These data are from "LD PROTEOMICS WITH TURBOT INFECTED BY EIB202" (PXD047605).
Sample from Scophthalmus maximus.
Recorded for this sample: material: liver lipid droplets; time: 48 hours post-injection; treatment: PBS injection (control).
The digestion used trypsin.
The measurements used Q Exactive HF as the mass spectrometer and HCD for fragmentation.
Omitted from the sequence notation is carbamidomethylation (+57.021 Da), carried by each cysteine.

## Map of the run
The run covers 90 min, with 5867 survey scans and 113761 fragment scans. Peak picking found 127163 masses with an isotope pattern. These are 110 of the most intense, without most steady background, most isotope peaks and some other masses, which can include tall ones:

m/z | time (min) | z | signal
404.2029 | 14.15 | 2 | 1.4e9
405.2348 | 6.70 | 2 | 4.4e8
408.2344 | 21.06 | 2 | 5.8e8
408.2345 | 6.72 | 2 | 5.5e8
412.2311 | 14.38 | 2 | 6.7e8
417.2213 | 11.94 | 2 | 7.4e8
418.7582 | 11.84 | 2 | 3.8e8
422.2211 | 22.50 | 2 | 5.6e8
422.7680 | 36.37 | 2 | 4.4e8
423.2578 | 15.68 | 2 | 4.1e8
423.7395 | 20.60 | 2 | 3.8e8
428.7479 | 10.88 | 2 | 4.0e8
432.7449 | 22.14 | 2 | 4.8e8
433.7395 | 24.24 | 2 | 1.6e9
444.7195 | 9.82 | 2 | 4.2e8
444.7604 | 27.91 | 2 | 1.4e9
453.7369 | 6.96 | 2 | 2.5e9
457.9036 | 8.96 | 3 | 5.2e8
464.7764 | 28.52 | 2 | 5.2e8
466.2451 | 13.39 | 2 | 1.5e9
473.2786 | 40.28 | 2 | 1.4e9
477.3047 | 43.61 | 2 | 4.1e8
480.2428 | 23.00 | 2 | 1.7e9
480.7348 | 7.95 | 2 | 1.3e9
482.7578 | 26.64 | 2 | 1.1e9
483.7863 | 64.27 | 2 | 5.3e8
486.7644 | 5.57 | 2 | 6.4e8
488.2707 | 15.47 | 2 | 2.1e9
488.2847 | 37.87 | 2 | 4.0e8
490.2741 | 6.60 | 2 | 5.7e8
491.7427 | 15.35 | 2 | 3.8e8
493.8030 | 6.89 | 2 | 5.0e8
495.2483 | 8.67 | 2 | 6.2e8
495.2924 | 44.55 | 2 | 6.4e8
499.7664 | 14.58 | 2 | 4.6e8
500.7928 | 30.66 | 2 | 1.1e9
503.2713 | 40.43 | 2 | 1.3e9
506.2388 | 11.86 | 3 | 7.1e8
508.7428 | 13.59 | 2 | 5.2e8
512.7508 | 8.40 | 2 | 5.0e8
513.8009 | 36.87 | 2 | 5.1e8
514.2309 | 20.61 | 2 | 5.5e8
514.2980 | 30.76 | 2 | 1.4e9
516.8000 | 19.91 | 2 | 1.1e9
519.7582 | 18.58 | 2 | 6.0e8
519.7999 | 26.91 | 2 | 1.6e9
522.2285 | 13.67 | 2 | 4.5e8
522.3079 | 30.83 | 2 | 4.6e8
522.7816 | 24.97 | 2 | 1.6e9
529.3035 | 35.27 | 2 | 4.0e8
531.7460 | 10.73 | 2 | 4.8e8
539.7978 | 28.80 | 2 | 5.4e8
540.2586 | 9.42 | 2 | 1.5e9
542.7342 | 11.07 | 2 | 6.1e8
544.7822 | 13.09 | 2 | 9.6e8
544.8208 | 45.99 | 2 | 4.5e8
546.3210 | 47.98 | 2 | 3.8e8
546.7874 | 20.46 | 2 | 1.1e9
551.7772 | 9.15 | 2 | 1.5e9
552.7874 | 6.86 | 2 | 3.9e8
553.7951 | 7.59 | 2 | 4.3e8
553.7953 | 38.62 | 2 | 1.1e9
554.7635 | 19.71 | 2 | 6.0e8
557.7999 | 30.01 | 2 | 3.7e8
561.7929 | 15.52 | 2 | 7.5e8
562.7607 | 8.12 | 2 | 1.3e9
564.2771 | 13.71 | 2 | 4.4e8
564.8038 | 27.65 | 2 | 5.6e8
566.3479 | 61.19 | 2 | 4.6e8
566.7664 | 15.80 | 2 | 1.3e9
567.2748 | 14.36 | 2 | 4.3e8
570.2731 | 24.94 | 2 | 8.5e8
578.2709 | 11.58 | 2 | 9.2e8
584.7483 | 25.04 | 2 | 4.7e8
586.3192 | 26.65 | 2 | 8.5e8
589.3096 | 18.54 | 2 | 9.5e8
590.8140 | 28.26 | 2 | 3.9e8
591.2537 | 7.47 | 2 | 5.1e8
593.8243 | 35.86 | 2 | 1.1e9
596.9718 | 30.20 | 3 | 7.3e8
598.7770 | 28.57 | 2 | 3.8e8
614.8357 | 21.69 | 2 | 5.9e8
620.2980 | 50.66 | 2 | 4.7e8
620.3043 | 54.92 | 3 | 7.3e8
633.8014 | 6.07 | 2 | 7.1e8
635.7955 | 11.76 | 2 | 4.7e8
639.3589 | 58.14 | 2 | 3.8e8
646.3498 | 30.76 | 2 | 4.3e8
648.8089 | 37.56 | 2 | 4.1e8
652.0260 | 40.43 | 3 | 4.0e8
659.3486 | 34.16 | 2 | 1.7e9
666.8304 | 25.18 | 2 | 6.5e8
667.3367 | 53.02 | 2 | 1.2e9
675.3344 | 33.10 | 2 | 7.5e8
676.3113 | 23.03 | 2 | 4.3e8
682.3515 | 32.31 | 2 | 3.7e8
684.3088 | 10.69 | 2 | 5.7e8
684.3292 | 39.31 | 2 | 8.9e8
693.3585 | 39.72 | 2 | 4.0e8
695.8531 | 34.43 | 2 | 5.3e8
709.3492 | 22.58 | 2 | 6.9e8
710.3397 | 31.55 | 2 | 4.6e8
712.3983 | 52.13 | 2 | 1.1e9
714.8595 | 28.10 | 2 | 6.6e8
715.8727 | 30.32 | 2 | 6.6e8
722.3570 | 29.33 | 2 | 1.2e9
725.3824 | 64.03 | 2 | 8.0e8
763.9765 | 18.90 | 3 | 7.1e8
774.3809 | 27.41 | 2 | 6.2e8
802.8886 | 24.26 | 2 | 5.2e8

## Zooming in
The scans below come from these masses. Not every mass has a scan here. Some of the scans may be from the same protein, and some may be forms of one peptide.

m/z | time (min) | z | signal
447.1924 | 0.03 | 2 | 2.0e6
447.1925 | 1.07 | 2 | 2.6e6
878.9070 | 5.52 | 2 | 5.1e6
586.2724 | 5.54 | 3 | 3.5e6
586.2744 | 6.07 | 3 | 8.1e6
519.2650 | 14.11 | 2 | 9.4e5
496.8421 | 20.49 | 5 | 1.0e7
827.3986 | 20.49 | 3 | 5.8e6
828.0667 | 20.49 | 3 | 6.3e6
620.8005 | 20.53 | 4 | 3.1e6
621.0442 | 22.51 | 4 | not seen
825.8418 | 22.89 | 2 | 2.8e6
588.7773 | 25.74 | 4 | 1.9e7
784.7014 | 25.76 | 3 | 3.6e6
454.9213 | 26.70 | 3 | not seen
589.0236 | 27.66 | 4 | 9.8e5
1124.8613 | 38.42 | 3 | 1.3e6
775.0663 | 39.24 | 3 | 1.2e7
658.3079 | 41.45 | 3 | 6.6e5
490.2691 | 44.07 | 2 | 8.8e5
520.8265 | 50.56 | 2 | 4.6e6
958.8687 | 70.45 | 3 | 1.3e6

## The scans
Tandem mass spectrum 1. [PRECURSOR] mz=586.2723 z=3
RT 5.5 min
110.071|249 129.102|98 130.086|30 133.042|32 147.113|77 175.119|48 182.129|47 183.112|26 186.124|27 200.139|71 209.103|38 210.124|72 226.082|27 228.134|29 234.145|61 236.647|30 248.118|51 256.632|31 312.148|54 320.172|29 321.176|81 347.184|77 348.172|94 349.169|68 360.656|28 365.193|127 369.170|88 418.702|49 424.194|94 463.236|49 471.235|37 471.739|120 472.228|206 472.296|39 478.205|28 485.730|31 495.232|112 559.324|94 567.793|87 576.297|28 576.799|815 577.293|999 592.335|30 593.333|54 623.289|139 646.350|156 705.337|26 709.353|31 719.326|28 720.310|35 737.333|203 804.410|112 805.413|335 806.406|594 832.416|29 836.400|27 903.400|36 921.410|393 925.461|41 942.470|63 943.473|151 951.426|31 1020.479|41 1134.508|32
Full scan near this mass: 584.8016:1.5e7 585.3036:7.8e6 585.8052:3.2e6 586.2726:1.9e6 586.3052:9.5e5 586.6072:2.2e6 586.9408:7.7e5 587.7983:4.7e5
Possible peptides:
- HASQAQNVDCSSPTVR - 99%
Protein: Rhamnose-binding lectin (SMAX5B_014463, A0A2U9C1R9)
Peak identities: 921.410 -> y(8) | 110.071 -> imm(H) | 737.333 -> b(7) | 646.350 -> y(6) | 623.289 -> b(6) | 495.232 -> b(5) | 424.194 -> b(4) | 559.324 -> y(5) | 369.170 -> b(7)++ | 312.148 -> b(6)++ | 248.118 -> b(5)++ | 418.702 -> b(8)++ | 175.119 -> y(1) | 1020.479 -> y(9) | 209.103 -> b(2) | 903.400 -> y(8)-H2O | 720.310 -> b(7)-NH3 | 133.042 -> imm(C(cam)) | 951.426 -> b(9) | 236.647 -> y(4)++ | 228.134 -> y(4)-NH3++ | 360.656 -> b(7)-NH3++ | 478.205 -> b(5)-NH3 | 719.326 -> b(7)-H2O | 836.400 -> b(8)

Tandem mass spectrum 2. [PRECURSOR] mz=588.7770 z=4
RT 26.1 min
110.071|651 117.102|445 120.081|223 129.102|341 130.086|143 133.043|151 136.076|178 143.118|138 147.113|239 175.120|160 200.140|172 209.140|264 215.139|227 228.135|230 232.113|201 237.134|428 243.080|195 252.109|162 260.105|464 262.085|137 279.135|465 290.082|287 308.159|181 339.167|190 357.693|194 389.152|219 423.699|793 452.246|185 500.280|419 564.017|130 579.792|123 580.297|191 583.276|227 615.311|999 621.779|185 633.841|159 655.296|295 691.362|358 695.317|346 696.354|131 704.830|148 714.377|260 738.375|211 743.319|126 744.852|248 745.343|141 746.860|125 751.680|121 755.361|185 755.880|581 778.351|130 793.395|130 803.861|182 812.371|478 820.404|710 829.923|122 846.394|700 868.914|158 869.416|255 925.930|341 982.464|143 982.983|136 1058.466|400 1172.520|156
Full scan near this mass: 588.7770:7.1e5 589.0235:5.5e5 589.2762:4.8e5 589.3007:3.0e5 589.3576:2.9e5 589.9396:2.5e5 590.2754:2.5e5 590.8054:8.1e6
Possible peptides:
- VCELNINTVHNPDPCHGTFK - 99%
Protein: Rhamnose-binding lectin (SMAX5B_014463, A0A2U9C1R9)
Peak identities: 423.699 -> y(7)++ | 846.394 -> y(7) | 110.071 -> imm(H) | 812.371 -> y(14)++ | 260.105 -> b(2) | 1058.466 -> y(9) | 925.930 -> y(16)++ | 129.102 -> y(1)-H2O | 655.296 -> y(11)++ | 869.416 -> y(15)++ iso1 | 744.852 -> b(13)-H2O++ | 147.113 -> y(1) | 120.081 -> imm(F) | 389.152 -> b(3) | 232.113 -> a(2) | 452.246 -> y(4) | 755.361 -> y(13)++ | 803.861 -> y(14)-NH3++ | 868.914 -> y(15)++ | 1172.520 -> y(10) | 133.043 -> imm(C(cam)) | 704.830 -> y(12)++ | 130.086 -> y(1)-NH3 | 982.464 -> y(17)++ | 745.343 -> b(13)-NH3++ | 696.354 -> b(12)++ | 751.680 -> y(19)+++

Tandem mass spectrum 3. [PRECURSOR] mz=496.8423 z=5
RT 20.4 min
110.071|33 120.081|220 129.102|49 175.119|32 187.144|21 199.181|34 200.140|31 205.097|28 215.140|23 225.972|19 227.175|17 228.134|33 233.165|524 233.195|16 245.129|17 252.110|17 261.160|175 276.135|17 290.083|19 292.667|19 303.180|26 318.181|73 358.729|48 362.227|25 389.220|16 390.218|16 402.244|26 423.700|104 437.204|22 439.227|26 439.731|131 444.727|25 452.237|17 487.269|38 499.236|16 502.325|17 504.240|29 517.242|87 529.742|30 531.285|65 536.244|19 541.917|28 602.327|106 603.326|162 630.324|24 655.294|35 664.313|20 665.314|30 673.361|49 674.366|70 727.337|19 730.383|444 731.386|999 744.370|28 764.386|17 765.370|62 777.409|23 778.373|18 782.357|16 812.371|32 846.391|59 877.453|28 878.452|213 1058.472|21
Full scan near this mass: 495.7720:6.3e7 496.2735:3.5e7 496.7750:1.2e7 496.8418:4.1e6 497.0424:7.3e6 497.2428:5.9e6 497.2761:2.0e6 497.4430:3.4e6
Relative to scan 2, the neutral mass is about 128.10 Da heavier. Recurring here: that scan's y(7), y(7)++, y(9), y(11)++ and y(14)++. Shifted by that mass: scan 2's b(3) to 517.242 (b(4) here).
Possible peptides:
- KVCELNINTVHNPDPCHGTFK - 90%
Protein: Rhamnose-binding lectin (SMAX5B_014463, A0A2U9C1R9)
Peak identities: 120.081 -> imm(F) | 423.700 -> y(7)++ | 517.242 -> b(4) | 846.391 -> y(7) | 129.102 -> y(1)-H2O | 655.294 -> y(11)++ | 110.071 -> imm(H) | 812.371 -> y(14)++ | 529.742 -> y(9)++ | 541.917 -> y(14)+++ | 744.370 -> b(6) | 630.324 -> b(5) | 1058.472 -> y(9) | 727.337 -> b(6)-NH3 | 499.236 -> b(4)-H2O
Likely co-fragmented peptide: LFGAAEVQR, 2+, precursor 495.77. Ions: 175.119 -> y(1) | 261.160 -> b(2) | 303.180 -> y(2) | 318.181 -> b(3) | 389.220 -> b(4) | 402.244 -> y(3) | 531.285 -> y(4) | 602.327 -> y(5) | 673.361 -> y(6) | 730.383 -> y(7) | 877.453 -> y(8)

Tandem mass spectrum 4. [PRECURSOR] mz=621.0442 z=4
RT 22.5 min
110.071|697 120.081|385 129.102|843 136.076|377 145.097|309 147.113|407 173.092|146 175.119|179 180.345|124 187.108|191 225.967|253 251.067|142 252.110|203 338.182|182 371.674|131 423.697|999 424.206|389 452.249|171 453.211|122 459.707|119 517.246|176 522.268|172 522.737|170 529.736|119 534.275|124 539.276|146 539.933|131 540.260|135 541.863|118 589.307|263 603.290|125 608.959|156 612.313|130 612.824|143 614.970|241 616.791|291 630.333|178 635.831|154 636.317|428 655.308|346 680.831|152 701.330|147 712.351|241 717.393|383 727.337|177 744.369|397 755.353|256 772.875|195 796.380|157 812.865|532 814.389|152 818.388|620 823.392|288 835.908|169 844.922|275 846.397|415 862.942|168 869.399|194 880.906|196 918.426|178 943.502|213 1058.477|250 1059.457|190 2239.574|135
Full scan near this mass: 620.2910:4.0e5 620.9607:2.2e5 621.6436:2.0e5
Against scan 3, this peptide measures about 0.97 Da heavier. Shared peaks include that scan's b(4), b(5), b(6), y(7), y(7)++, y(9) and y(9)++. Moved by the same mass, divided by the ion's charge: that scan's y(14)++ to 812.865.
Possible peptides:
- KVCELNIN[Deamidated]TVHNPDPCHGTFK - 90%
- KVCELNINTVHN[Deamidated]PDPCHGTFK - 5%
Protein: Rhamnose-binding lectin (SMAX5B_014463, A0A2U9C1R9)
Peak identities for the leading candidate: 423.697 -> y(7)++ | 129.102 -> y(1)-H2O | 110.071 -> imm(H) | 818.388 -> b(14)++ | 812.865 -> y(14)++ | 846.397 -> y(7) | 147.113 -> y(1) | 744.369 -> b(6) | 120.081 -> imm(F) | 616.791 -> precursor-NH3++++ | 589.307 -> y(5) | 755.353 -> y(13)++ | 1058.477 -> y(9) | 712.351 -> b(12)++ | 252.110 -> internal HN | 869.399 -> y(15)++ | 338.182 -> internal TVH | 630.333 -> b(5) | 727.337 -> b(6)-NH3 | 517.246 -> b(4) | 452.249 -> y(4) | 612.313 -> b(5)-H2O | 453.211 -> internal N[Deamidated]TVH | 529.736 -> y(9)++

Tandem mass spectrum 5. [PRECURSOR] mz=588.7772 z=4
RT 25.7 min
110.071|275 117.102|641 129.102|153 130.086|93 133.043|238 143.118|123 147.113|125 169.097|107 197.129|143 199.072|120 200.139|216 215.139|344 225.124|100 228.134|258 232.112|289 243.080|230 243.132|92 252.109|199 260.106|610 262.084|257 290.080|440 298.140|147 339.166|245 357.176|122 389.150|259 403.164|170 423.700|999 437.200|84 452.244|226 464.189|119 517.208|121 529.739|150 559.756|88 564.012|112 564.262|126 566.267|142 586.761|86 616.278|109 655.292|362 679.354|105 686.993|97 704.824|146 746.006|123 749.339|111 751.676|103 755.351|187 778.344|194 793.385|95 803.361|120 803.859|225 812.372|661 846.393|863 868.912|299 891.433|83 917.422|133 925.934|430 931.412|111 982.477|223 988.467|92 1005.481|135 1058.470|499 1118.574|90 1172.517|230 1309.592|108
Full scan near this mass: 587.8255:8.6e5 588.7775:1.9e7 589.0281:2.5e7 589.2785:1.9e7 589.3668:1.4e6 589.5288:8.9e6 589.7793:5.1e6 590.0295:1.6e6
Same precursor as scan 2 and at about the same time. The peaks in common include scan 2's y(11)++, y(12)++, y(13)++, y(14)++, y(15)++, y(16)++, y(17)++ and y(19)+++.
Possible peptides:
- VCELNINTVHNPDPCHGTFK - 99%
Protein: Rhamnose-binding lectin (SMAX5B_014463, A0A2U9C1R9)
Peak identities: 423.700 -> y(7)++ | 846.393 -> y(7) | 812.372 -> y(14)++ | 260.106 -> b(2) | 1058.470 -> y(9) | 290.080 -> internal CE | 925.934 -> y(16)++ | 655.292 -> y(11)++ | 215.139 -> internal EL-CO | 868.912 -> y(15)++ | 232.112 -> a(2) | 110.071 -> imm(H) | 389.150 -> b(3) | 228.134 -> internal LN | 262.084 -> internal CE-CO | 339.166 -> internal ELN-H2O | 133.043 -> imm(C(cam)) | 1172.517 -> y(10) | 803.859 -> y(14)-NH3++ | 982.477 -> y(17)++ | 200.139 -> internal LN-CO | 252.109 -> internal HN | 755.351 -> y(13)++ | 403.164 -> internal CEL | 129.102 -> y(1)-H2O | 529.739 -> y(9)++ | 704.824 -> y(12)++ | 917.422 -> y(16)-NH3++ | 564.262 -> y(19)++++ iso1 | 147.113 -> y(1) | 357.176 -> internal ELN | 517.208 -> internal CELN | 803.361 -> y(14)-H2O++ | 464.189 -> internal HNPD | 564.012 -> y(19)++++ | 749.339 -> y(6) | 616.278 -> b(5) | 751.676 -> y(19)+++ | 225.124 -> internal EL-H2O | 130.086 -> y(1)-NH3 | 243.132 -> internal EL | 586.761 -> y(10)++ | 437.200 -> y(11)+++

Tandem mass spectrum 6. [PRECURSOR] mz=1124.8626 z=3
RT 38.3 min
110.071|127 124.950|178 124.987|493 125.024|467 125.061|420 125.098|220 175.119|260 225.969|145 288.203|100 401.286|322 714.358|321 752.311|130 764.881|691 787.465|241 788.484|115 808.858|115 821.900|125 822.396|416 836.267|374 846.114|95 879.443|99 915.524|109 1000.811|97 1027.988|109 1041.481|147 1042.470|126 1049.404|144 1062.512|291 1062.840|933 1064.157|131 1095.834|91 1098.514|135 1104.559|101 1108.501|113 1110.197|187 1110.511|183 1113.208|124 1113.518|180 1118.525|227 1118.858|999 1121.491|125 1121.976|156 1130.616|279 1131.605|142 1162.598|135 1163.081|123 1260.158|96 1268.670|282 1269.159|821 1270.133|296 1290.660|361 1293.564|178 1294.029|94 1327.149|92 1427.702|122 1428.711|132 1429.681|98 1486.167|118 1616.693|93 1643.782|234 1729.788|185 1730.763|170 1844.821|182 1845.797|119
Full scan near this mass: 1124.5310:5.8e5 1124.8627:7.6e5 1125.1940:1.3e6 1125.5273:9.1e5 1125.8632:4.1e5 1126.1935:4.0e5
Possible peptides:
- ADGETCSDGRPTQQLIN[Deamidated]THCSQQGTLDILR - 85%
- anything else - 15%
Protein: Rhamnose-binding lectin (SMAX5B_014463, A0A2U9C1R9)
Peak identities: 1118.858 -> precursor-H2O+++ | 1062.840 -> y(28)+++ | 1269.159 -> y(22)++ | 764.881 -> y(13)++ | 822.396 -> y(14)++ | 836.267 -> b(8) | 1290.660 -> y(11) | 401.286 -> y(3) | 714.358 -> y(12)++ | 1130.616 -> y(10) | 175.119 -> y(1) | 787.465 -> y(7) | 1643.782 -> y(14) | 1729.788 -> b(16) | 1844.821 -> b(17) | 1293.564 -> b(23)++ | 1121.976 -> b(20)++ | 1049.404 -> b(10) | 1162.598 -> y(20)++ | 1428.711 -> y(12) iso1 | 752.311 -> b(14)++ | 110.071 -> imm(H) | 1427.702 -> y(12) | 808.858 -> b(15)++ | 915.524 -> y(8) | 288.203 -> y(2) | 1260.158 -> y(22)-H2O++ | 1616.693 -> b(15)

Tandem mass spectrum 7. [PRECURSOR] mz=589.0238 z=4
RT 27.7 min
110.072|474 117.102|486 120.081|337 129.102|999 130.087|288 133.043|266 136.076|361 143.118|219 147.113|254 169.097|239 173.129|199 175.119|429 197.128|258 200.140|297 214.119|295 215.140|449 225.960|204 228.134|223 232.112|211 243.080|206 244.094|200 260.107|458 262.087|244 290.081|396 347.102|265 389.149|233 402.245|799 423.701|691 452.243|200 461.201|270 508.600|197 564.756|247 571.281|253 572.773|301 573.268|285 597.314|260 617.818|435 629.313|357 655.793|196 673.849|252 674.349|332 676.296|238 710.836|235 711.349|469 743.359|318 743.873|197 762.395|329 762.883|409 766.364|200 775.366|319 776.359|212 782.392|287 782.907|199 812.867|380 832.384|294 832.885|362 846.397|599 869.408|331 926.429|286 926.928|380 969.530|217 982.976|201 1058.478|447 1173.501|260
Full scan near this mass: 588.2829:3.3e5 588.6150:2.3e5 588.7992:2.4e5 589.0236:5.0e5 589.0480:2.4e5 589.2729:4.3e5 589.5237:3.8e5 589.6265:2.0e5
Compared with scan 5, this peptide measures about 0.99 Da heavier. Recurring here: scan 5's b(2), b(3), y(1), y(7), y(7)++ and y(9). Shifted by that mass, divided by the ion's charge: that scan's y(10) to 1173.501, y(11)++ to 655.793, y(14)++ to 812.867, y(15)++ to 869.408, y(16)++ to 926.429.
Possible peptides:
- VCELNINTVHN[Deamidated]PDPCHGTFK - 95%
- VCELNIN[Deamidated]TVHNPDPCHGTFK - 5%
Protein: Rhamnose-binding lectin (SMAX5B_014463, A0A2U9C1R9)
Peak identities for the leading candidate: 129.102 -> y(1)-H2O | 423.701 -> y(7)++ | 846.397 -> y(7) | 110.072 -> imm(H) | 711.349 -> b(6)-H2O | 260.107 -> b(2) | 1058.478 -> y(9) | 812.867 -> y(14)++ | 926.928 -> y(16)++ iso1 | 120.081 -> imm(F) | 869.408 -> y(15)++ | 130.087 -> y(1)-NH3 | 926.429 -> y(16)++ | 133.043 -> imm(C(cam)) | 1173.501 -> y(10) | 147.113 -> y(1) | 389.149 -> b(3) | 232.112 -> a(2) | 982.976 -> y(17)++ | 655.793 -> y(11)++

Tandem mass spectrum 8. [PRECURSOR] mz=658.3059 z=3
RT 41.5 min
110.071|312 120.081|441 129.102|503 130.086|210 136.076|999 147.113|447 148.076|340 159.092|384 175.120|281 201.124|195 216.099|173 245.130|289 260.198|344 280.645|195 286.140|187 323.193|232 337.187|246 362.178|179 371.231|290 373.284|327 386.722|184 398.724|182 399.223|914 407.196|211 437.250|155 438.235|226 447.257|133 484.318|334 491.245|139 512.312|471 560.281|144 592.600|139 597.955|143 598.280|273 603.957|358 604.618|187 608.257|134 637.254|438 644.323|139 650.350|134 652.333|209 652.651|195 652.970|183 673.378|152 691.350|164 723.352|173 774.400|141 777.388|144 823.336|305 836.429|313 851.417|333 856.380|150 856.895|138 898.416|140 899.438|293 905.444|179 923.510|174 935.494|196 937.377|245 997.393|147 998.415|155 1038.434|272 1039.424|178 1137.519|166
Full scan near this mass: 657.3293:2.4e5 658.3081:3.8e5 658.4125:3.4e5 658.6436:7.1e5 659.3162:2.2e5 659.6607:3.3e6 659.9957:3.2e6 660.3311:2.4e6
Possible peptides: no confident match

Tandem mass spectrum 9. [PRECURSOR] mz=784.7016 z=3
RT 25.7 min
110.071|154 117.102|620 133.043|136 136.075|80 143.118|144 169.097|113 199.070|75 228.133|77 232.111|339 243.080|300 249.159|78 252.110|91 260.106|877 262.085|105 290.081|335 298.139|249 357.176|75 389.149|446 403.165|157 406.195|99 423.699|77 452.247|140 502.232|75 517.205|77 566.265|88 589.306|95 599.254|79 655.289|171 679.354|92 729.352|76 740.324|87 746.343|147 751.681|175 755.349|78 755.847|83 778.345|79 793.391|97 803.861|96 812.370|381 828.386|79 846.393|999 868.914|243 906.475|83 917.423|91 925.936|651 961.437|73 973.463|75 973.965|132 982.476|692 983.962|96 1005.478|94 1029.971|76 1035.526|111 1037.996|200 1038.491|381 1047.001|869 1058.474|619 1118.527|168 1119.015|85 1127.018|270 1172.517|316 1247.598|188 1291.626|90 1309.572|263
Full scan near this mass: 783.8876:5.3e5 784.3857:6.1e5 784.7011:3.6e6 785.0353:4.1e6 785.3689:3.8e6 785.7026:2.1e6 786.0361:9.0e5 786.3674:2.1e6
The same neutral mass as scan 5, in a different charge state and at about the same time. Recurring here: that scan's y(10), y(11)++, y(13)++, y(14)++, y(15)++, y(16)++, y(17)++ and y(19)+++.
Possible peptides:
- VCELNINTVHNPDPCHGTFK - 99%
Protein: Rhamnose-binding lectin (SMAX5B_014463, A0A2U9C1R9)
Peak identities: 846.393 -> y(7) | 260.106 -> b(2) | 1047.001 -> y(18)++ | 982.476 -> y(17)++ | 925.936 -> y(16)++ | 1058.474 -> y(9) | 389.149 -> b(3) | 1038.491 -> y(18)-NH3++ | 812.370 -> y(14)++ | 232.111 -> a(2) | 290.081 -> internal CE | 1172.517 -> y(10) | 1127.018 -> y(19)++ | 1309.572 -> y(11) | 868.914 -> y(15)++ | 1037.996 -> y(18)-H2O++ | 751.681 -> y(19)+++ | 655.289 -> y(11)++ | 403.165 -> internal CEL | 110.071 -> imm(H) | 746.343 -> y(13)-H2O++ | 452.247 -> y(4) | 133.043 -> imm(C(cam)) | 973.965 -> y(17)-NH3++ | 262.085 -> internal CE-CO | 803.861 -> y(14)-NH3++ | 589.306 -> y(5) | 917.423 -> y(16)-NH3++ | 252.110 -> internal HN | 755.847 -> y(13)++ iso1 | 828.386 -> y(7)-H2O | 599.254 -> b(5)-NH3 | 755.349 -> y(13)++ | 228.133 -> internal LN | 517.205 -> internal CELN | 423.699 -> y(7)++ | 729.352 -> b(6) | 1029.971 -> b(18)++ | 502.232 -> b(4) | 357.176 -> internal ELN | 973.463 -> y(17)-H2O++

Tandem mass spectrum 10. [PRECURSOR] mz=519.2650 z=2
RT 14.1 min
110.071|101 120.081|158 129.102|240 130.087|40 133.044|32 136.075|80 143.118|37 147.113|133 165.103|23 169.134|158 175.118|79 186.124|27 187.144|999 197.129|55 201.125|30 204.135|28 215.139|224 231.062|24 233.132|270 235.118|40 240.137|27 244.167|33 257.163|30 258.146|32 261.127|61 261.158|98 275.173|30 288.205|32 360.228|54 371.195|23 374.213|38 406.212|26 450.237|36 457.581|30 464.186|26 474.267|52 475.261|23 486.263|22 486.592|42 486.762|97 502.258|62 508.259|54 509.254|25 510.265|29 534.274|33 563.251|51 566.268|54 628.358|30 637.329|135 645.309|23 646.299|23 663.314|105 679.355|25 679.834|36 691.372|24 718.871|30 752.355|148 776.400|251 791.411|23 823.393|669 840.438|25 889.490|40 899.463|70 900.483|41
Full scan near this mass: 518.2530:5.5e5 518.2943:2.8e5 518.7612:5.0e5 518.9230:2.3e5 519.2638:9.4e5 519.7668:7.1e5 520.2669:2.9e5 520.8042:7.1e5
Possible peptides:
- TLADYNVGGK - 99%
Protein: BCL2-associated athanogene 6 (bag6, A0A8D3B1K9)
Peak identities: 187.144 -> a(2) | 823.393 -> y(8) | 129.102 -> y(1)-H2O | 215.139 -> b(2) | 752.355 -> y(7) | 637.329 -> y(6) | 147.113 -> y(1) | 261.158 -> y(3) | 136.075 -> imm(Y) | 197.129 -> b(2)-H2O | 360.228 -> y(4) | 474.267 -> y(5) | 130.087 -> y(1)-NH3 | 510.265 -> precursor-H2O++ | 204.135 -> y(2) | 186.124 -> y(2)-H2O

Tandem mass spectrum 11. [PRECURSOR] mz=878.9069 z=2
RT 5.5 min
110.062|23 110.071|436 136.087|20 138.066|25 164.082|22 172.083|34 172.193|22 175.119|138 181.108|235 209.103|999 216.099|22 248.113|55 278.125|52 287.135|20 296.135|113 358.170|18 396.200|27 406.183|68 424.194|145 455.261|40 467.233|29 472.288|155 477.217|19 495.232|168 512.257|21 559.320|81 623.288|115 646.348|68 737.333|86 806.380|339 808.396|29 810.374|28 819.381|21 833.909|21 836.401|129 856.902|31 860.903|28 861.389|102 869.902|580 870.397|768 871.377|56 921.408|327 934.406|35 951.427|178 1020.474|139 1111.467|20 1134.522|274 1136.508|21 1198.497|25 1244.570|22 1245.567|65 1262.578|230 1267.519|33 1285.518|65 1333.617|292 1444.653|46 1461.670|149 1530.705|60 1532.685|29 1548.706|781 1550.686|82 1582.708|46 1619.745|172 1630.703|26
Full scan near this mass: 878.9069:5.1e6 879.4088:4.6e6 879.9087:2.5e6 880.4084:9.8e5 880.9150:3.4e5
The same neutral mass as scan 1, in a different charge state and at about the same time. Recurring here: that scan's b(7), b(8), b(9), y(1), y(5), y(6), y(8) and y(9).
Possible peptides:
- HASQAQNVDCSSPTVR - 99%
Protein: Rhamnose-binding lectin (SMAX5B_014463, A0A2U9C1R9)
Peak identities: 209.103 -> b(2) | 1548.706 -> y(14) | 870.397 -> precursor-NH3++ | 869.902 -> precursor-H2O++ | 110.071 -> imm(H) | 806.380 -> y(7) | 921.408 -> y(8) | 1333.617 -> y(12) | 1134.522 -> y(10) | 181.108 -> a(2) | 1262.578 -> y(11) | 951.427 -> b(9) | 1619.745 -> y(15) | 495.232 -> b(5) | 472.288 -> y(4) | 1461.670 -> y(13) | 424.194 -> b(4) | 1020.474 -> y(9) | 175.119 -> y(1) | 836.401 -> b(8) | 623.288 -> b(6) | 296.135 -> b(3) | 737.333 -> b(7) | 559.320 -> y(5) | 646.348 -> y(6) | 406.183 -> b(4)-H2O | 1285.518 -> b(12) | 1530.705 -> y(14)-H2O | 278.125 -> b(3)-H2O | 1444.653 -> y(13)-NH3 | 455.261 -> y(4)-NH3 | 934.406 -> b(9)-NH3 | 1267.519 -> b(12)-H2O | 467.233 -> a(5) | 810.374 -> y(15)++ | 396.200 -> a(4) | 1198.497 -> b(11) | 216.099 -> internal SQ | 1244.570 -> y(11)-H2O | 819.381 -> b(8)-NH3 | 1111.467 -> b(10) | 287.135 -> internal ASQ | 477.217 -> b(5)-H2O | 358.170 -> internal ASQA

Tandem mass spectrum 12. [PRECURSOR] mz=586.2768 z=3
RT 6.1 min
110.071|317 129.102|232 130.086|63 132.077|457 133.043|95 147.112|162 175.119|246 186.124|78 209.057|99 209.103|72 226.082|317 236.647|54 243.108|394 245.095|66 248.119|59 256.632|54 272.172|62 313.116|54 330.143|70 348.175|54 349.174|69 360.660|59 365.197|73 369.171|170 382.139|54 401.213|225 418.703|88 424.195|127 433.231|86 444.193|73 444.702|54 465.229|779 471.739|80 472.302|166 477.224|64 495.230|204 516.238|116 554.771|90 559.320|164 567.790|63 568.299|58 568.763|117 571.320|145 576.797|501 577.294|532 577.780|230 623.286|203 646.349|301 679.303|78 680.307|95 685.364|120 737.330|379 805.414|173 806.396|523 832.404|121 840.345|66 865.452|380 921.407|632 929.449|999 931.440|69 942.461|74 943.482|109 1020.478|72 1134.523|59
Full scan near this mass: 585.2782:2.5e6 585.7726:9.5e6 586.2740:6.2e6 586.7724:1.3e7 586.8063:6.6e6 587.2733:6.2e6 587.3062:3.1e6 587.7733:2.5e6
The same neutral mass as scan 11, in a different charge state. Shared peaks include scan 11's b(6), b(7), y(1), y(5), y(6), y(8), y(9) and y(10).
Possible peptides:
- HASQAQNVDCSSPTVR - 90%
Protein: Rhamnose-binding lectin (SMAX5B_014463, A0A2U9C1R9)
Peak identities: 921.407 -> y(8) | 737.330 -> b(7) | 110.071 -> imm(H) | 646.349 -> y(6) | 175.119 -> y(1) | 495.230 -> b(5) | 623.286 -> b(6) | 369.171 -> b(7)++ | 559.320 -> y(5) | 424.195 -> b(4) | 133.043 -> imm(C(cam)) | 418.703 -> b(8)++ | 1020.478 -> y(9) | 209.103 -> b(2) | 477.224 -> b(5)-H2O | 1134.523 -> y(10) | 248.119 -> b(5)++ | 360.660 -> b(7)-NH3++ | 236.647 -> y(4)++

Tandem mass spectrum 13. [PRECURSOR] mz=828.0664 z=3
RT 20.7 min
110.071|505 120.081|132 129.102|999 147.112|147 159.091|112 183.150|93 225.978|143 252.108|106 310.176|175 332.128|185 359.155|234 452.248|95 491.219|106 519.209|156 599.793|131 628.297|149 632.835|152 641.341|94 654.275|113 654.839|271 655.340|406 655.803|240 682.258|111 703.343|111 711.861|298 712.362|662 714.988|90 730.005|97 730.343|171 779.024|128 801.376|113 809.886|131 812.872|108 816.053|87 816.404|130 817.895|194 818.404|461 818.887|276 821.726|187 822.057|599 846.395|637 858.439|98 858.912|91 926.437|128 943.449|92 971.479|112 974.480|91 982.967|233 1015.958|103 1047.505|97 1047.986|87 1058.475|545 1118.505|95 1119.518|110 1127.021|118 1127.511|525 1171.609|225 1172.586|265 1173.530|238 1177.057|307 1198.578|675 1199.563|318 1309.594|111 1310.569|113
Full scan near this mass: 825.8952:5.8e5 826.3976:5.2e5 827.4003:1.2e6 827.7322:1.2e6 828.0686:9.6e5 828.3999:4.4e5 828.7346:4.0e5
Possible peptides:
- KVCELNINTVHN[Deamidated]PDPCHGTFK as its M+1 isotope - 70%
- KVCELNINTVHNPDPCHGTFK as its M+2 isotope - 10%
- KVCELN[Deamidated]INTVHNPDPCHGTFK as its M+1 isotope - 5%
Protein: Rhamnose-binding lectin (SMAX5B_014463, A0A2U9C1R9)
Peak identities for the leading candidate: 129.102 -> y(1)-H2O | 712.362 -> b(12)++ | 846.395 -> y(7) | 822.057 -> precursor-NH3+++ | 1058.475 -> y(9) | 1127.511 -> y(19)++ | 110.071 -> imm(H) | 818.404 -> b(14)++ | 655.340 -> b(11)++ iso1 | 1177.057 -> y(20)++ | 654.839 -> b(11)++ | 982.967 -> y(17)++ | 1171.609 -> b(10) | 821.726 -> precursor-H2O+++ | 147.112 -> y(1) | 120.081 -> imm(F) | 809.886 -> b(14)-NH3++ | 926.437 -> y(16)++ | 1310.569 -> y(11) | 971.479 -> b(8) | 703.343 -> b(12)-H2O++ | 812.872 -> y(14)++ | 1047.505 -> y(18)++ | 452.248 -> y(4) | 1118.505 -> y(19)-H2O++

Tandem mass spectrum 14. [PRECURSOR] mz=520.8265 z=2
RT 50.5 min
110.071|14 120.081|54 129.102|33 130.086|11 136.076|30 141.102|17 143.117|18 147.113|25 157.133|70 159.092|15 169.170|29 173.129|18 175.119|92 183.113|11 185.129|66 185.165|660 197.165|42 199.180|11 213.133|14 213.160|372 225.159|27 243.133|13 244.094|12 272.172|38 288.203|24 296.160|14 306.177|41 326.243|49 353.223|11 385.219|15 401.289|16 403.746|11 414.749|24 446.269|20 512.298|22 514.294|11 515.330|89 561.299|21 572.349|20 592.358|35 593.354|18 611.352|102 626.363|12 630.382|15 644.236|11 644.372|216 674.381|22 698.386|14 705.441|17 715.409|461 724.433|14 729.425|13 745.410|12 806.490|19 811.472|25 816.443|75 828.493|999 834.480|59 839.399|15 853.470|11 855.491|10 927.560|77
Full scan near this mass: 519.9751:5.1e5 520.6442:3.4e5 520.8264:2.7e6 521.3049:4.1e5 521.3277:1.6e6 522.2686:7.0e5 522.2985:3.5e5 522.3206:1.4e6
Possible peptides:
- LVLAENLLR - 99%
Protein: BCL2-associated athanogene 6 (bag6, A0A8D3B1K9)
Peak identities: 828.493 -> y(7) | 185.165 -> a(2) | 715.409 -> y(6) | 213.160 -> b(2) | 644.372 -> y(5) | 175.119 -> y(1) | 515.330 -> y(4) | 927.560 -> y(8) | 157.133 -> internal LA-CO | 185.129 -> internal LA | 326.243 -> b(3) | 811.472 -> y(7)-NH3 | 414.749 -> y(7)++ | 288.203 -> y(2) | 401.289 -> y(3) | 698.386 -> y(6)-NH3 | 244.094 -> internal EN | 626.363 -> y(5)-H2O
Likely co-fragmented peptide: RPLPQLEIPLEPR, 3+, precursor 519.98. Ions: 272.172 -> y(2) | 514.294 -> y(4) | 592.358 -> b(5) | 611.352 -> y(5) | 705.441 -> b(6) | 724.433 -> y(6) | 834.480 -> b(7)

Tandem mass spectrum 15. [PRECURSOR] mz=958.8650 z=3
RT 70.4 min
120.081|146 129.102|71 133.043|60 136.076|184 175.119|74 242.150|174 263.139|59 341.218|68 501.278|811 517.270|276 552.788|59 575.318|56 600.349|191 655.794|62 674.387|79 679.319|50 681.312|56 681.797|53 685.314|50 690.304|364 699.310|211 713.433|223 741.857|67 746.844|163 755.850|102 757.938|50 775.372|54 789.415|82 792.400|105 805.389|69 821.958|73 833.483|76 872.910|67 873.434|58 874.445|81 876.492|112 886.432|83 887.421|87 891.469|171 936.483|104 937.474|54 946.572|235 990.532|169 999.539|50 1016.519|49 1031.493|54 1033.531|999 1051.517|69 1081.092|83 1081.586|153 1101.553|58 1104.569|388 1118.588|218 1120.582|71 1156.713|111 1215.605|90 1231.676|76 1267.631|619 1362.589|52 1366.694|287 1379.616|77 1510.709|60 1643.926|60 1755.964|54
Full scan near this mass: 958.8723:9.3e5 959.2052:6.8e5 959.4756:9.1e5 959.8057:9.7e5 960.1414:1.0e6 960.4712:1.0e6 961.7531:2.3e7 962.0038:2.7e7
Possible peptides:
- LQVILEHIPITQEQIQNYIVPTQR as its M+1 isotope - 90%
- LQVILEHIPITQEQ[Deamidated]IQNYIVPTQR - 5%
Protein: BCL2-associated athanogene 6 (bag6, A0A8D3B1K9)
Peak identities for the leading candidate: 501.278 -> y(4) | 946.572 -> b(8) | 713.433 -> y(6) | 1118.588 -> y(9) | 600.349 -> y(5) | 136.076 -> imm(Y) | 242.150 -> b(2) | 990.532 -> y(8) | 1081.586 -> b(18)++ iso1 | 876.492 -> y(7) | 1156.713 -> b(10) | 1081.092 -> b(18)++ | 1231.676 -> y(10) | 833.483 -> b(7) | 175.119 -> y(1) | 821.958 -> b(14)++ | 341.218 -> b(3) | 1101.553 -> y(9)-NH3 | 999.539 -> b(17)++ | 757.938 -> b(13)++

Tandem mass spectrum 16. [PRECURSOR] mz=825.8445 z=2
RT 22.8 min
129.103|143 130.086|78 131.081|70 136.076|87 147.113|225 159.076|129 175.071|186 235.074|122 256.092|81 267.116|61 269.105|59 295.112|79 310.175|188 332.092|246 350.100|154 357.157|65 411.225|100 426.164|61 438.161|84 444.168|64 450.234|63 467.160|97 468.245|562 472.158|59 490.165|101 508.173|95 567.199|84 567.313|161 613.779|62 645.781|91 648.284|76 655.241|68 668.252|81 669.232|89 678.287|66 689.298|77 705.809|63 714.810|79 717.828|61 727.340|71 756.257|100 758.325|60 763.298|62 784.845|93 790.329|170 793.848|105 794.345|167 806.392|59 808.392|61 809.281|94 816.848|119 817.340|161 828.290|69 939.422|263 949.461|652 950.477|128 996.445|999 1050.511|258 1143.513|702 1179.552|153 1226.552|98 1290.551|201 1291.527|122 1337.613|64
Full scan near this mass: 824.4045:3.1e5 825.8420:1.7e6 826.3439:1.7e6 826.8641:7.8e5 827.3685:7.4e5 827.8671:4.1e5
Possible peptides:
- ASN[Deamidated]SM[Oxidation]FGDPCVGTYK - 98%
Protein: Rhamnose-binding lectin (SMAX5B_014463, A0A2U9C1R9)
Peak identities: 996.445 -> y(9) | 1143.513 -> y(10) | 468.245 -> y(4) | 939.422 -> y(8) | 332.092 -> internal N[Deamidated]SM[Oxidation]-H2O | 147.113 -> y(1) | 1290.551 -> y(11) | 310.175 -> y(2) | 790.329 -> y(14)++ | 794.345 -> precursor-CH4SO++ iso1 | 817.340 -> precursor-NH3++ | 567.313 -> y(5) | 350.100 -> internal N[Deamidated]SM[Oxidation] | 129.103 -> y(1)-H2O | 159.076 -> b(2) | 235.074 -> internal SM[Oxidation] | 816.848 -> precursor-H2O++ | 793.848 -> precursor-CH4SO++ | 490.165 -> b(5)-H2O | 411.225 -> y(3) | 1226.552 -> y(11)-CH4SO | 467.160 -> internal M[Oxidation]FGD | 508.173 -> b(5) | 809.281 -> b(8)-H2O | 645.781 -> y(11)++ | 136.076 -> imm(Y) | 256.092 -> b(3)-H2O | 295.112 -> internal M[Oxidation]F | 130.086 -> y(1)-NH3 | 689.298 -> y(12)++ | 727.340 -> y(6) | 131.081 -> a(2) | 655.241 -> b(6) | 678.287 -> internal PCVGTY | 357.157 -> internal PCV | 450.234 -> y(4)-H2O | 613.779 -> y(11)-CH4SO++ | 267.116 -> internal M[Oxidation]F-CO | 758.325 -> y(14)-CH4SO++ | 806.392 -> y(7)-H2O

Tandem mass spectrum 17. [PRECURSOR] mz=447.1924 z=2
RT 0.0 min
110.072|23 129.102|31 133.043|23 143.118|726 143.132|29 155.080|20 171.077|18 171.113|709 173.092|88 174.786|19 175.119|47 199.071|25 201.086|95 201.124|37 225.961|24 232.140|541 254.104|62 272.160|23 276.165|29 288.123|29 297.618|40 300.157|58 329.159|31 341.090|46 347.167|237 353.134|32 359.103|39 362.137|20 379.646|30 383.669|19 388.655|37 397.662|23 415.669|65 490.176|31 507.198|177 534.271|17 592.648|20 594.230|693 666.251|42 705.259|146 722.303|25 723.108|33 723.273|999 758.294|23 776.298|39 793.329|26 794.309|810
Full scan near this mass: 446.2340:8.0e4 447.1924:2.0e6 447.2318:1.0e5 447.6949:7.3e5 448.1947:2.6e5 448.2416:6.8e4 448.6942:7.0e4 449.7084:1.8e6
Possible peptides:
- VAESCN[Deamidated]GR - 99%
Protein: Rhamnose-binding lectin (SMAX5B_014463, A0A2U9C1R9)
Peak identities: 723.273 -> y(6) | 794.309 -> y(7) | 143.118 -> a(2) | 171.113 -> b(2) | 594.230 -> y(5) | 232.140 -> y(2) | 347.167 -> y(3) | 507.198 -> y(4) | 705.259 -> y(6)-H2O | 201.086 -> internal AE | 173.092 -> internal AE-CO | 254.104 -> y(4)++ | 300.157 -> b(3) | 175.119 -> y(1) | 297.618 -> y(5)++ | 776.298 -> y(7)-H2O | 388.655 -> y(7)-H2O++ | 353.134 -> y(6)-H2O++ | 490.176 -> y(4)-NH3 | 329.159 -> y(3)-H2O | 133.043 -> imm(C(cam)) | 397.662 -> y(7)++ | 272.160 -> a(3) | 362.137 -> y(6)++

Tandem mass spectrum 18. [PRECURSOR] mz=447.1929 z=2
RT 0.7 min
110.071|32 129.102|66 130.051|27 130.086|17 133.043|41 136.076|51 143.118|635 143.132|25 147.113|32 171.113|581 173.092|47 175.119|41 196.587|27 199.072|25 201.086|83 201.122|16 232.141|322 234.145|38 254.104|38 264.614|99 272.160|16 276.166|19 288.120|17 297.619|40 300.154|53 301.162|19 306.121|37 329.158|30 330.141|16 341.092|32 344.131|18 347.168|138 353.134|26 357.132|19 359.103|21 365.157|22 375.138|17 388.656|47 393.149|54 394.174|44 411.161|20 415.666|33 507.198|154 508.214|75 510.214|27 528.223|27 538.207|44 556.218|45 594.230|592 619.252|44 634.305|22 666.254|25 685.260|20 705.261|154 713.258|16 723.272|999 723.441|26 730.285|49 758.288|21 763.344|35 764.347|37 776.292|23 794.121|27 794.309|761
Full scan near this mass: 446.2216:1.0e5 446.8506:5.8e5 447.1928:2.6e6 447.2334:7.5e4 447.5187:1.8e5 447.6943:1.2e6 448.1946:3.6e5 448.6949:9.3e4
Same precursor as scan 17. Recurring here: that scan's y(2), y(3), y(4), y(4)++, y(5), y(5)++, y(6) and y(7).
Possible peptides:
- VAESCN[Deamidated]GR - 99%
Protein: Rhamnose-binding lectin (SMAX5B_014463, A0A2U9C1R9)
Peak identities: 723.272 -> y(6) | 794.309 -> y(7) | 143.118 -> a(2) | 594.230 -> y(5) | 171.113 -> b(2) | 232.141 -> y(2) | 507.198 -> y(4) | 705.261 -> y(6)-H2O | 347.168 -> y(3) | 201.086 -> internal AE | 300.154 -> b(3) | 173.092 -> internal AE-CO | 388.656 -> y(7)-H2O++ | 175.119 -> y(1) | 133.043 -> imm(C(cam)) | 297.619 -> y(5)++ | 254.104 -> y(4)++ | 329.158 -> y(3)-H2O | 353.134 -> y(6)-H2O++ | 776.292 -> y(7)-H2O | 288.120 -> internal AES | 272.160 -> a(3) | 330.141 -> y(3)-NH3

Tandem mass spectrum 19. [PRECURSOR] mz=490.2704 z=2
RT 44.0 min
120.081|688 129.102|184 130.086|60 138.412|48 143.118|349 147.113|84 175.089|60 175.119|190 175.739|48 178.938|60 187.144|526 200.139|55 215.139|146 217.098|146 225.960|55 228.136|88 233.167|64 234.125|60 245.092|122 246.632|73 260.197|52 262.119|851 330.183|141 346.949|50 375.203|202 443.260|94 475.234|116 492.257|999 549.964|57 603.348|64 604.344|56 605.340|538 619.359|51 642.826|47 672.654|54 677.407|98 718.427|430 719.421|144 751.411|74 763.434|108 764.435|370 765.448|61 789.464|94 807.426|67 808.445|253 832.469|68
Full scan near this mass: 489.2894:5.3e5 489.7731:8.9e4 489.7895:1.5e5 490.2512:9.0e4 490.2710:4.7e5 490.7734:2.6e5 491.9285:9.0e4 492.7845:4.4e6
Possible peptides:
- FNILPGYR - 90%
Protein: BUD13 homolog (bud13, A0A8D3AD40)
Peak identities: 492.257 -> y(4) | 262.119 -> b(2) | 120.081 -> imm(F) | 605.340 -> y(5) | 718.427 -> y(6) | 375.203 -> b(3) | 175.119 -> y(1) | 245.092 -> b(2)-NH3 | 475.234 -> y(4)-NH3 | 228.136 -> internal NI | 246.632 -> y(4)++ | 832.469 -> y(7) | 234.125 -> a(2) | 200.139 -> internal NI-CO

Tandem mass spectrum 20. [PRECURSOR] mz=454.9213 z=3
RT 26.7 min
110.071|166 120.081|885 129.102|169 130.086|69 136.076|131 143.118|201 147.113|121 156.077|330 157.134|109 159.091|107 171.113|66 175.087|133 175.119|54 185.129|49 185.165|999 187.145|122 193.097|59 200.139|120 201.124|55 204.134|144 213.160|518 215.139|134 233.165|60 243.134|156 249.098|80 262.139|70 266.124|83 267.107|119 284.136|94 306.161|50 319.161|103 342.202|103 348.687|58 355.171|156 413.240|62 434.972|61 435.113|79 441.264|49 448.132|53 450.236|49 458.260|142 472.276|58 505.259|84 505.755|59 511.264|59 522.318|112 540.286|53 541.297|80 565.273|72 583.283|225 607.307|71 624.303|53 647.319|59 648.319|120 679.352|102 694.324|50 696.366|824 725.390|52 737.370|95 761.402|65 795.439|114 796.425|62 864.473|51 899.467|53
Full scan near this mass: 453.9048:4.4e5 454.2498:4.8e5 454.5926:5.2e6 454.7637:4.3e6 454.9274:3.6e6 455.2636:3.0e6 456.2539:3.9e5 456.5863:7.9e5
Possible peptides:
- EHIAPSVGIPVDK as its M+1 isotope - 60%
- anything else - 40%
Protein: BCL2-associated athanogene 6 (bag6, A0A8D3B1K9), if the peptide is right
Peak identities: 129.102 -> y(1)-H2O | 110.071 -> imm(H) | 458.260 -> y(4) | 147.113 -> y(1) | 267.107 -> b(2) | 249.098 -> b(2)-H2O | 262.139 -> y(2) | 130.086 -> y(1)-NH3

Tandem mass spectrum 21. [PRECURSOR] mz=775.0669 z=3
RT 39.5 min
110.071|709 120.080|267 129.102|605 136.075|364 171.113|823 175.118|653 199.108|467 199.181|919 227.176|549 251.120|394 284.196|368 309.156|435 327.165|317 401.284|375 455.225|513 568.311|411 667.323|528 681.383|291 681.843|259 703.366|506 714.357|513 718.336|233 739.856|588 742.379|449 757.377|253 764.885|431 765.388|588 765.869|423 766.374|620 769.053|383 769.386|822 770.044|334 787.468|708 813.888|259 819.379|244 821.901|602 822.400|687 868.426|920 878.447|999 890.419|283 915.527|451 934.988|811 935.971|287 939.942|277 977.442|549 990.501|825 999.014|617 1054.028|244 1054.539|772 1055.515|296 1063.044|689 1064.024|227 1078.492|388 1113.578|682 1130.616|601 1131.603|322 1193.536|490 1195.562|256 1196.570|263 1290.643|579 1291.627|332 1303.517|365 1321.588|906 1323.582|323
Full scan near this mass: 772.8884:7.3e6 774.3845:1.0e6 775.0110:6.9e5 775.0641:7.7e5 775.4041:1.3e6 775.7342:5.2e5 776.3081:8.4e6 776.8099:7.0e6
Relative to scan 6, the neutral mass is about 1049.39 Da lighter. Shared peaks include scan 6's y(1), y(3), y(7), y(8), y(10), y(11), y(12)++ and y(13)++.
Possible peptides:
- PTQQLINTHCSQQGTLDILR - 99%
Protein: Rhamnose-binding lectin (SMAX5B_014463, A0A2U9C1R9)
Peak identities: 878.447 -> y(15)++ | 199.181 -> internal LI-CO | 990.501 -> y(17)-NH3++ | 171.113 -> a(2) | 769.386 -> precursor-NH3+++ | 934.988 -> y(16)++ | 1054.539 -> y(18)-NH3++ | 110.071 -> imm(H) | 787.468 -> y(7) | 1063.044 -> y(18)++ | 822.400 -> y(14)++ iso1 | 1113.578 -> y(19)++ | 175.118 -> y(1) | 999.014 -> y(17)++ | 821.901 -> y(14)++ | 1130.616 -> y(10) | 765.388 -> y(13)++ iso1 | 1290.643 -> y(11) | 227.176 -> internal LI | 714.357 -> y(12)++ | 455.225 -> b(4) | 199.108 -> b(2) | 915.527 -> y(8) | 309.156 -> b(3)-H2O | 764.885 -> y(13)++ | 568.311 -> b(5) | 769.053 -> precursor-H2O+++ | 401.284 -> y(3) | 327.165 -> b(3) | 681.383 -> b(6) | 1054.028 -> y(18)-H2O++

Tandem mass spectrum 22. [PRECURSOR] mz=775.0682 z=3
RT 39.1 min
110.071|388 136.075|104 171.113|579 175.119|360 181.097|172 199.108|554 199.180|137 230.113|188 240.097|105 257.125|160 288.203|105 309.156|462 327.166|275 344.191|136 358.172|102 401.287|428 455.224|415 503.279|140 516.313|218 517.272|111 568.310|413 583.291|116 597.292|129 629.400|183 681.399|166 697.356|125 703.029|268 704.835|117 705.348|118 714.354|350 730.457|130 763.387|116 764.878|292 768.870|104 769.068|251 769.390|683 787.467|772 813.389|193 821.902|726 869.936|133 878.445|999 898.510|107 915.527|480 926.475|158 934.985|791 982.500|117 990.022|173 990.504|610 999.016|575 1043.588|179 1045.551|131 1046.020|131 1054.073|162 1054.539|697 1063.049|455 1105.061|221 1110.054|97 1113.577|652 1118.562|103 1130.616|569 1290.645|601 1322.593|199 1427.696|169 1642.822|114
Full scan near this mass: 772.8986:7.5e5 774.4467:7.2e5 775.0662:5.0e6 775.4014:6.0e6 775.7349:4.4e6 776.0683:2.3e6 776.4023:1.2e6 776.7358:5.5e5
The same precursor as scan 21 and at about the same time. Recurring here: that scan's y(12)++, y(13)++, y(14)++, y(15)++, y(16)++, y(17)++, y(18)++ and y(19)++.
Possible peptides:
- PTQQLINTHCSQQGTLDILR - 99%
Protein: Rhamnose-binding lectin (SMAX5B_014463, A0A2U9C1R9)
Peak identities: 878.445 -> y(15)++ | 934.985 -> y(16)++ | 787.467 -> y(7) | 821.902 -> y(14)++ | 1054.539 -> y(18)-NH3++ | 769.390 -> precursor-NH3+++ | 1113.577 -> y(19)++ | 990.504 -> y(17)-NH3++ | 1290.645 -> y(11) | 171.113 -> a(2) | 999.016 -> y(17)++ | 1130.616 -> y(10) | 199.108 -> b(2) | 915.527 -> y(8) | 309.156 -> b(3)-H2O | 1063.049 -> y(18)++ | 401.287 -> y(3) | 455.224 -> b(4) | 568.310 -> b(5) | 110.071 -> imm(H) | 175.119 -> y(1) | 714.354 -> y(12)++ | 764.878 -> y(13)++ | 327.166 -> b(3) | 769.068 -> precursor-H2O+++ | 1105.061 -> y(19)-NH3++ | 516.313 -> y(4) | 813.389 -> y(14)-NH3++ | 230.113 -> internal TQ | 629.400 -> y(5) | 1043.588 -> y(9) | 181.097 -> b(2)-H2O | 1427.696 -> y(12) | 681.399 -> b(6) | 257.125 -> internal QQ | 926.475 -> y(16)-NH3++ | 869.936 -> y(15)-NH3++ | 597.292 -> b(10)++ | 705.348 -> y(12)-H2O++ | 704.835 -> b(12)++ | 517.272 -> b(9)++ | 288.203 -> y(2) | 768.870 -> b(13)++ | 358.172 -> internal TQQ

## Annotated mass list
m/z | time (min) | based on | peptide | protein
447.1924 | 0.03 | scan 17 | VAESCN[Deamidated]GR | Rhamnose-binding lectin (A0A2U9C1R9)
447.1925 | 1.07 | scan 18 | VAESCN[Deamidated]GR | Rhamnose-binding lectin (A0A2U9C1R9)
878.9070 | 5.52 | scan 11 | HASQAQNVDCSSPTVR | Rhamnose-binding lectin (A0A2U9C1R9)
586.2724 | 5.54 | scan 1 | HASQAQNVDCSSPTVR | Rhamnose-binding lectin (A0A2U9C1R9)
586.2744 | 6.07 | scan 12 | HASQAQNVDCSSPTVR | Rhamnose-binding lectin (A0A2U9C1R9)
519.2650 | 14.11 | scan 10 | TLADYNVGGK | bag6
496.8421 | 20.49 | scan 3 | KVCELNINTVHNPDPCHGTFK | Rhamnose-binding lectin (A0A2U9C1R9)
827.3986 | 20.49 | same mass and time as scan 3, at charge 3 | KVCELNINTVHNPDPCHGTFK | Rhamnose-binding lectin (A0A2U9C1R9)
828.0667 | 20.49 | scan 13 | KVCELNINTVHN[Deamidated]PDPCHGTFK as its M+1 isotope (uncertain) | Rhamnose-binding lectin (A0A2U9C1R9)
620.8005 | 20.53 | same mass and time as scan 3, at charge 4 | KVCELNINTVHNPDPCHGTFK | Rhamnose-binding lectin (A0A2U9C1R9)
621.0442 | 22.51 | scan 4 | KVCELNIN[Deamidated]TVHNPDPCHGTFK (site uncertain) | Rhamnose-binding lectin (A0A2U9C1R9)
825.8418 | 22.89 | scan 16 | ASN[Deamidated]SM[Oxidation]FGDPCVGTYK | Rhamnose-binding lectin (A0A2U9C1R9)
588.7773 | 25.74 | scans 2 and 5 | VCELNINTVHNPDPCHGTFK | Rhamnose-binding lectin (A0A2U9C1R9)
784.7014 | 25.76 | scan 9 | VCELNINTVHNPDPCHGTFK | Rhamnose-binding lectin (A0A2U9C1R9)
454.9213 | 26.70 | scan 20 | EHIAPSVGIPVDK as its M+1 isotope (uncertain) | bag6, if the peptide is right
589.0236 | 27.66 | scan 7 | VCELNINTVHN[Deamidated]PDPCHGTFK (site uncertain) | Rhamnose-binding lectin (A0A2U9C1R9)
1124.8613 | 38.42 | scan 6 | ADGETCSDGRPTQQLIN[Deamidated]THCSQQGTLDILR | Rhamnose-binding lectin (A0A2U9C1R9)
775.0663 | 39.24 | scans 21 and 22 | PTQQLINTHCSQQGTLDILR | Rhamnose-binding lectin (A0A2U9C1R9)
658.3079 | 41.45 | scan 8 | unlabelled | -
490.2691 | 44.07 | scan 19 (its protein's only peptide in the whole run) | FNILPGYR | bud13 (rests on one peptide)
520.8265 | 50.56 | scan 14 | LVLAENLLR | bag6
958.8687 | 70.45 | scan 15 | LQVILEHIPITQEQIQNYIVPTQR as its M+1 isotope | bag6

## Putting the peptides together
- Scans 1, 2, 3, 4, 5, 6, 7, 9, 11, 12, 13, 16, 17, 18, 21 and 22: 7 peptides of Rhamnose-binding lectin (SMAX5B_014463, A0A2U9C1R9). These scans cover residues 78-107, 114-134, 186-209 and 216-230 of its 244 residues.
- Scans 10, 14 and 15: 3 peptides of BCL2-associated athanogene 6 (bag6, A0A8D3B1K9). These scans cover residues 62-71, 181-189 and 954-977 of its 1229 residues. Scan 20 may belong here too.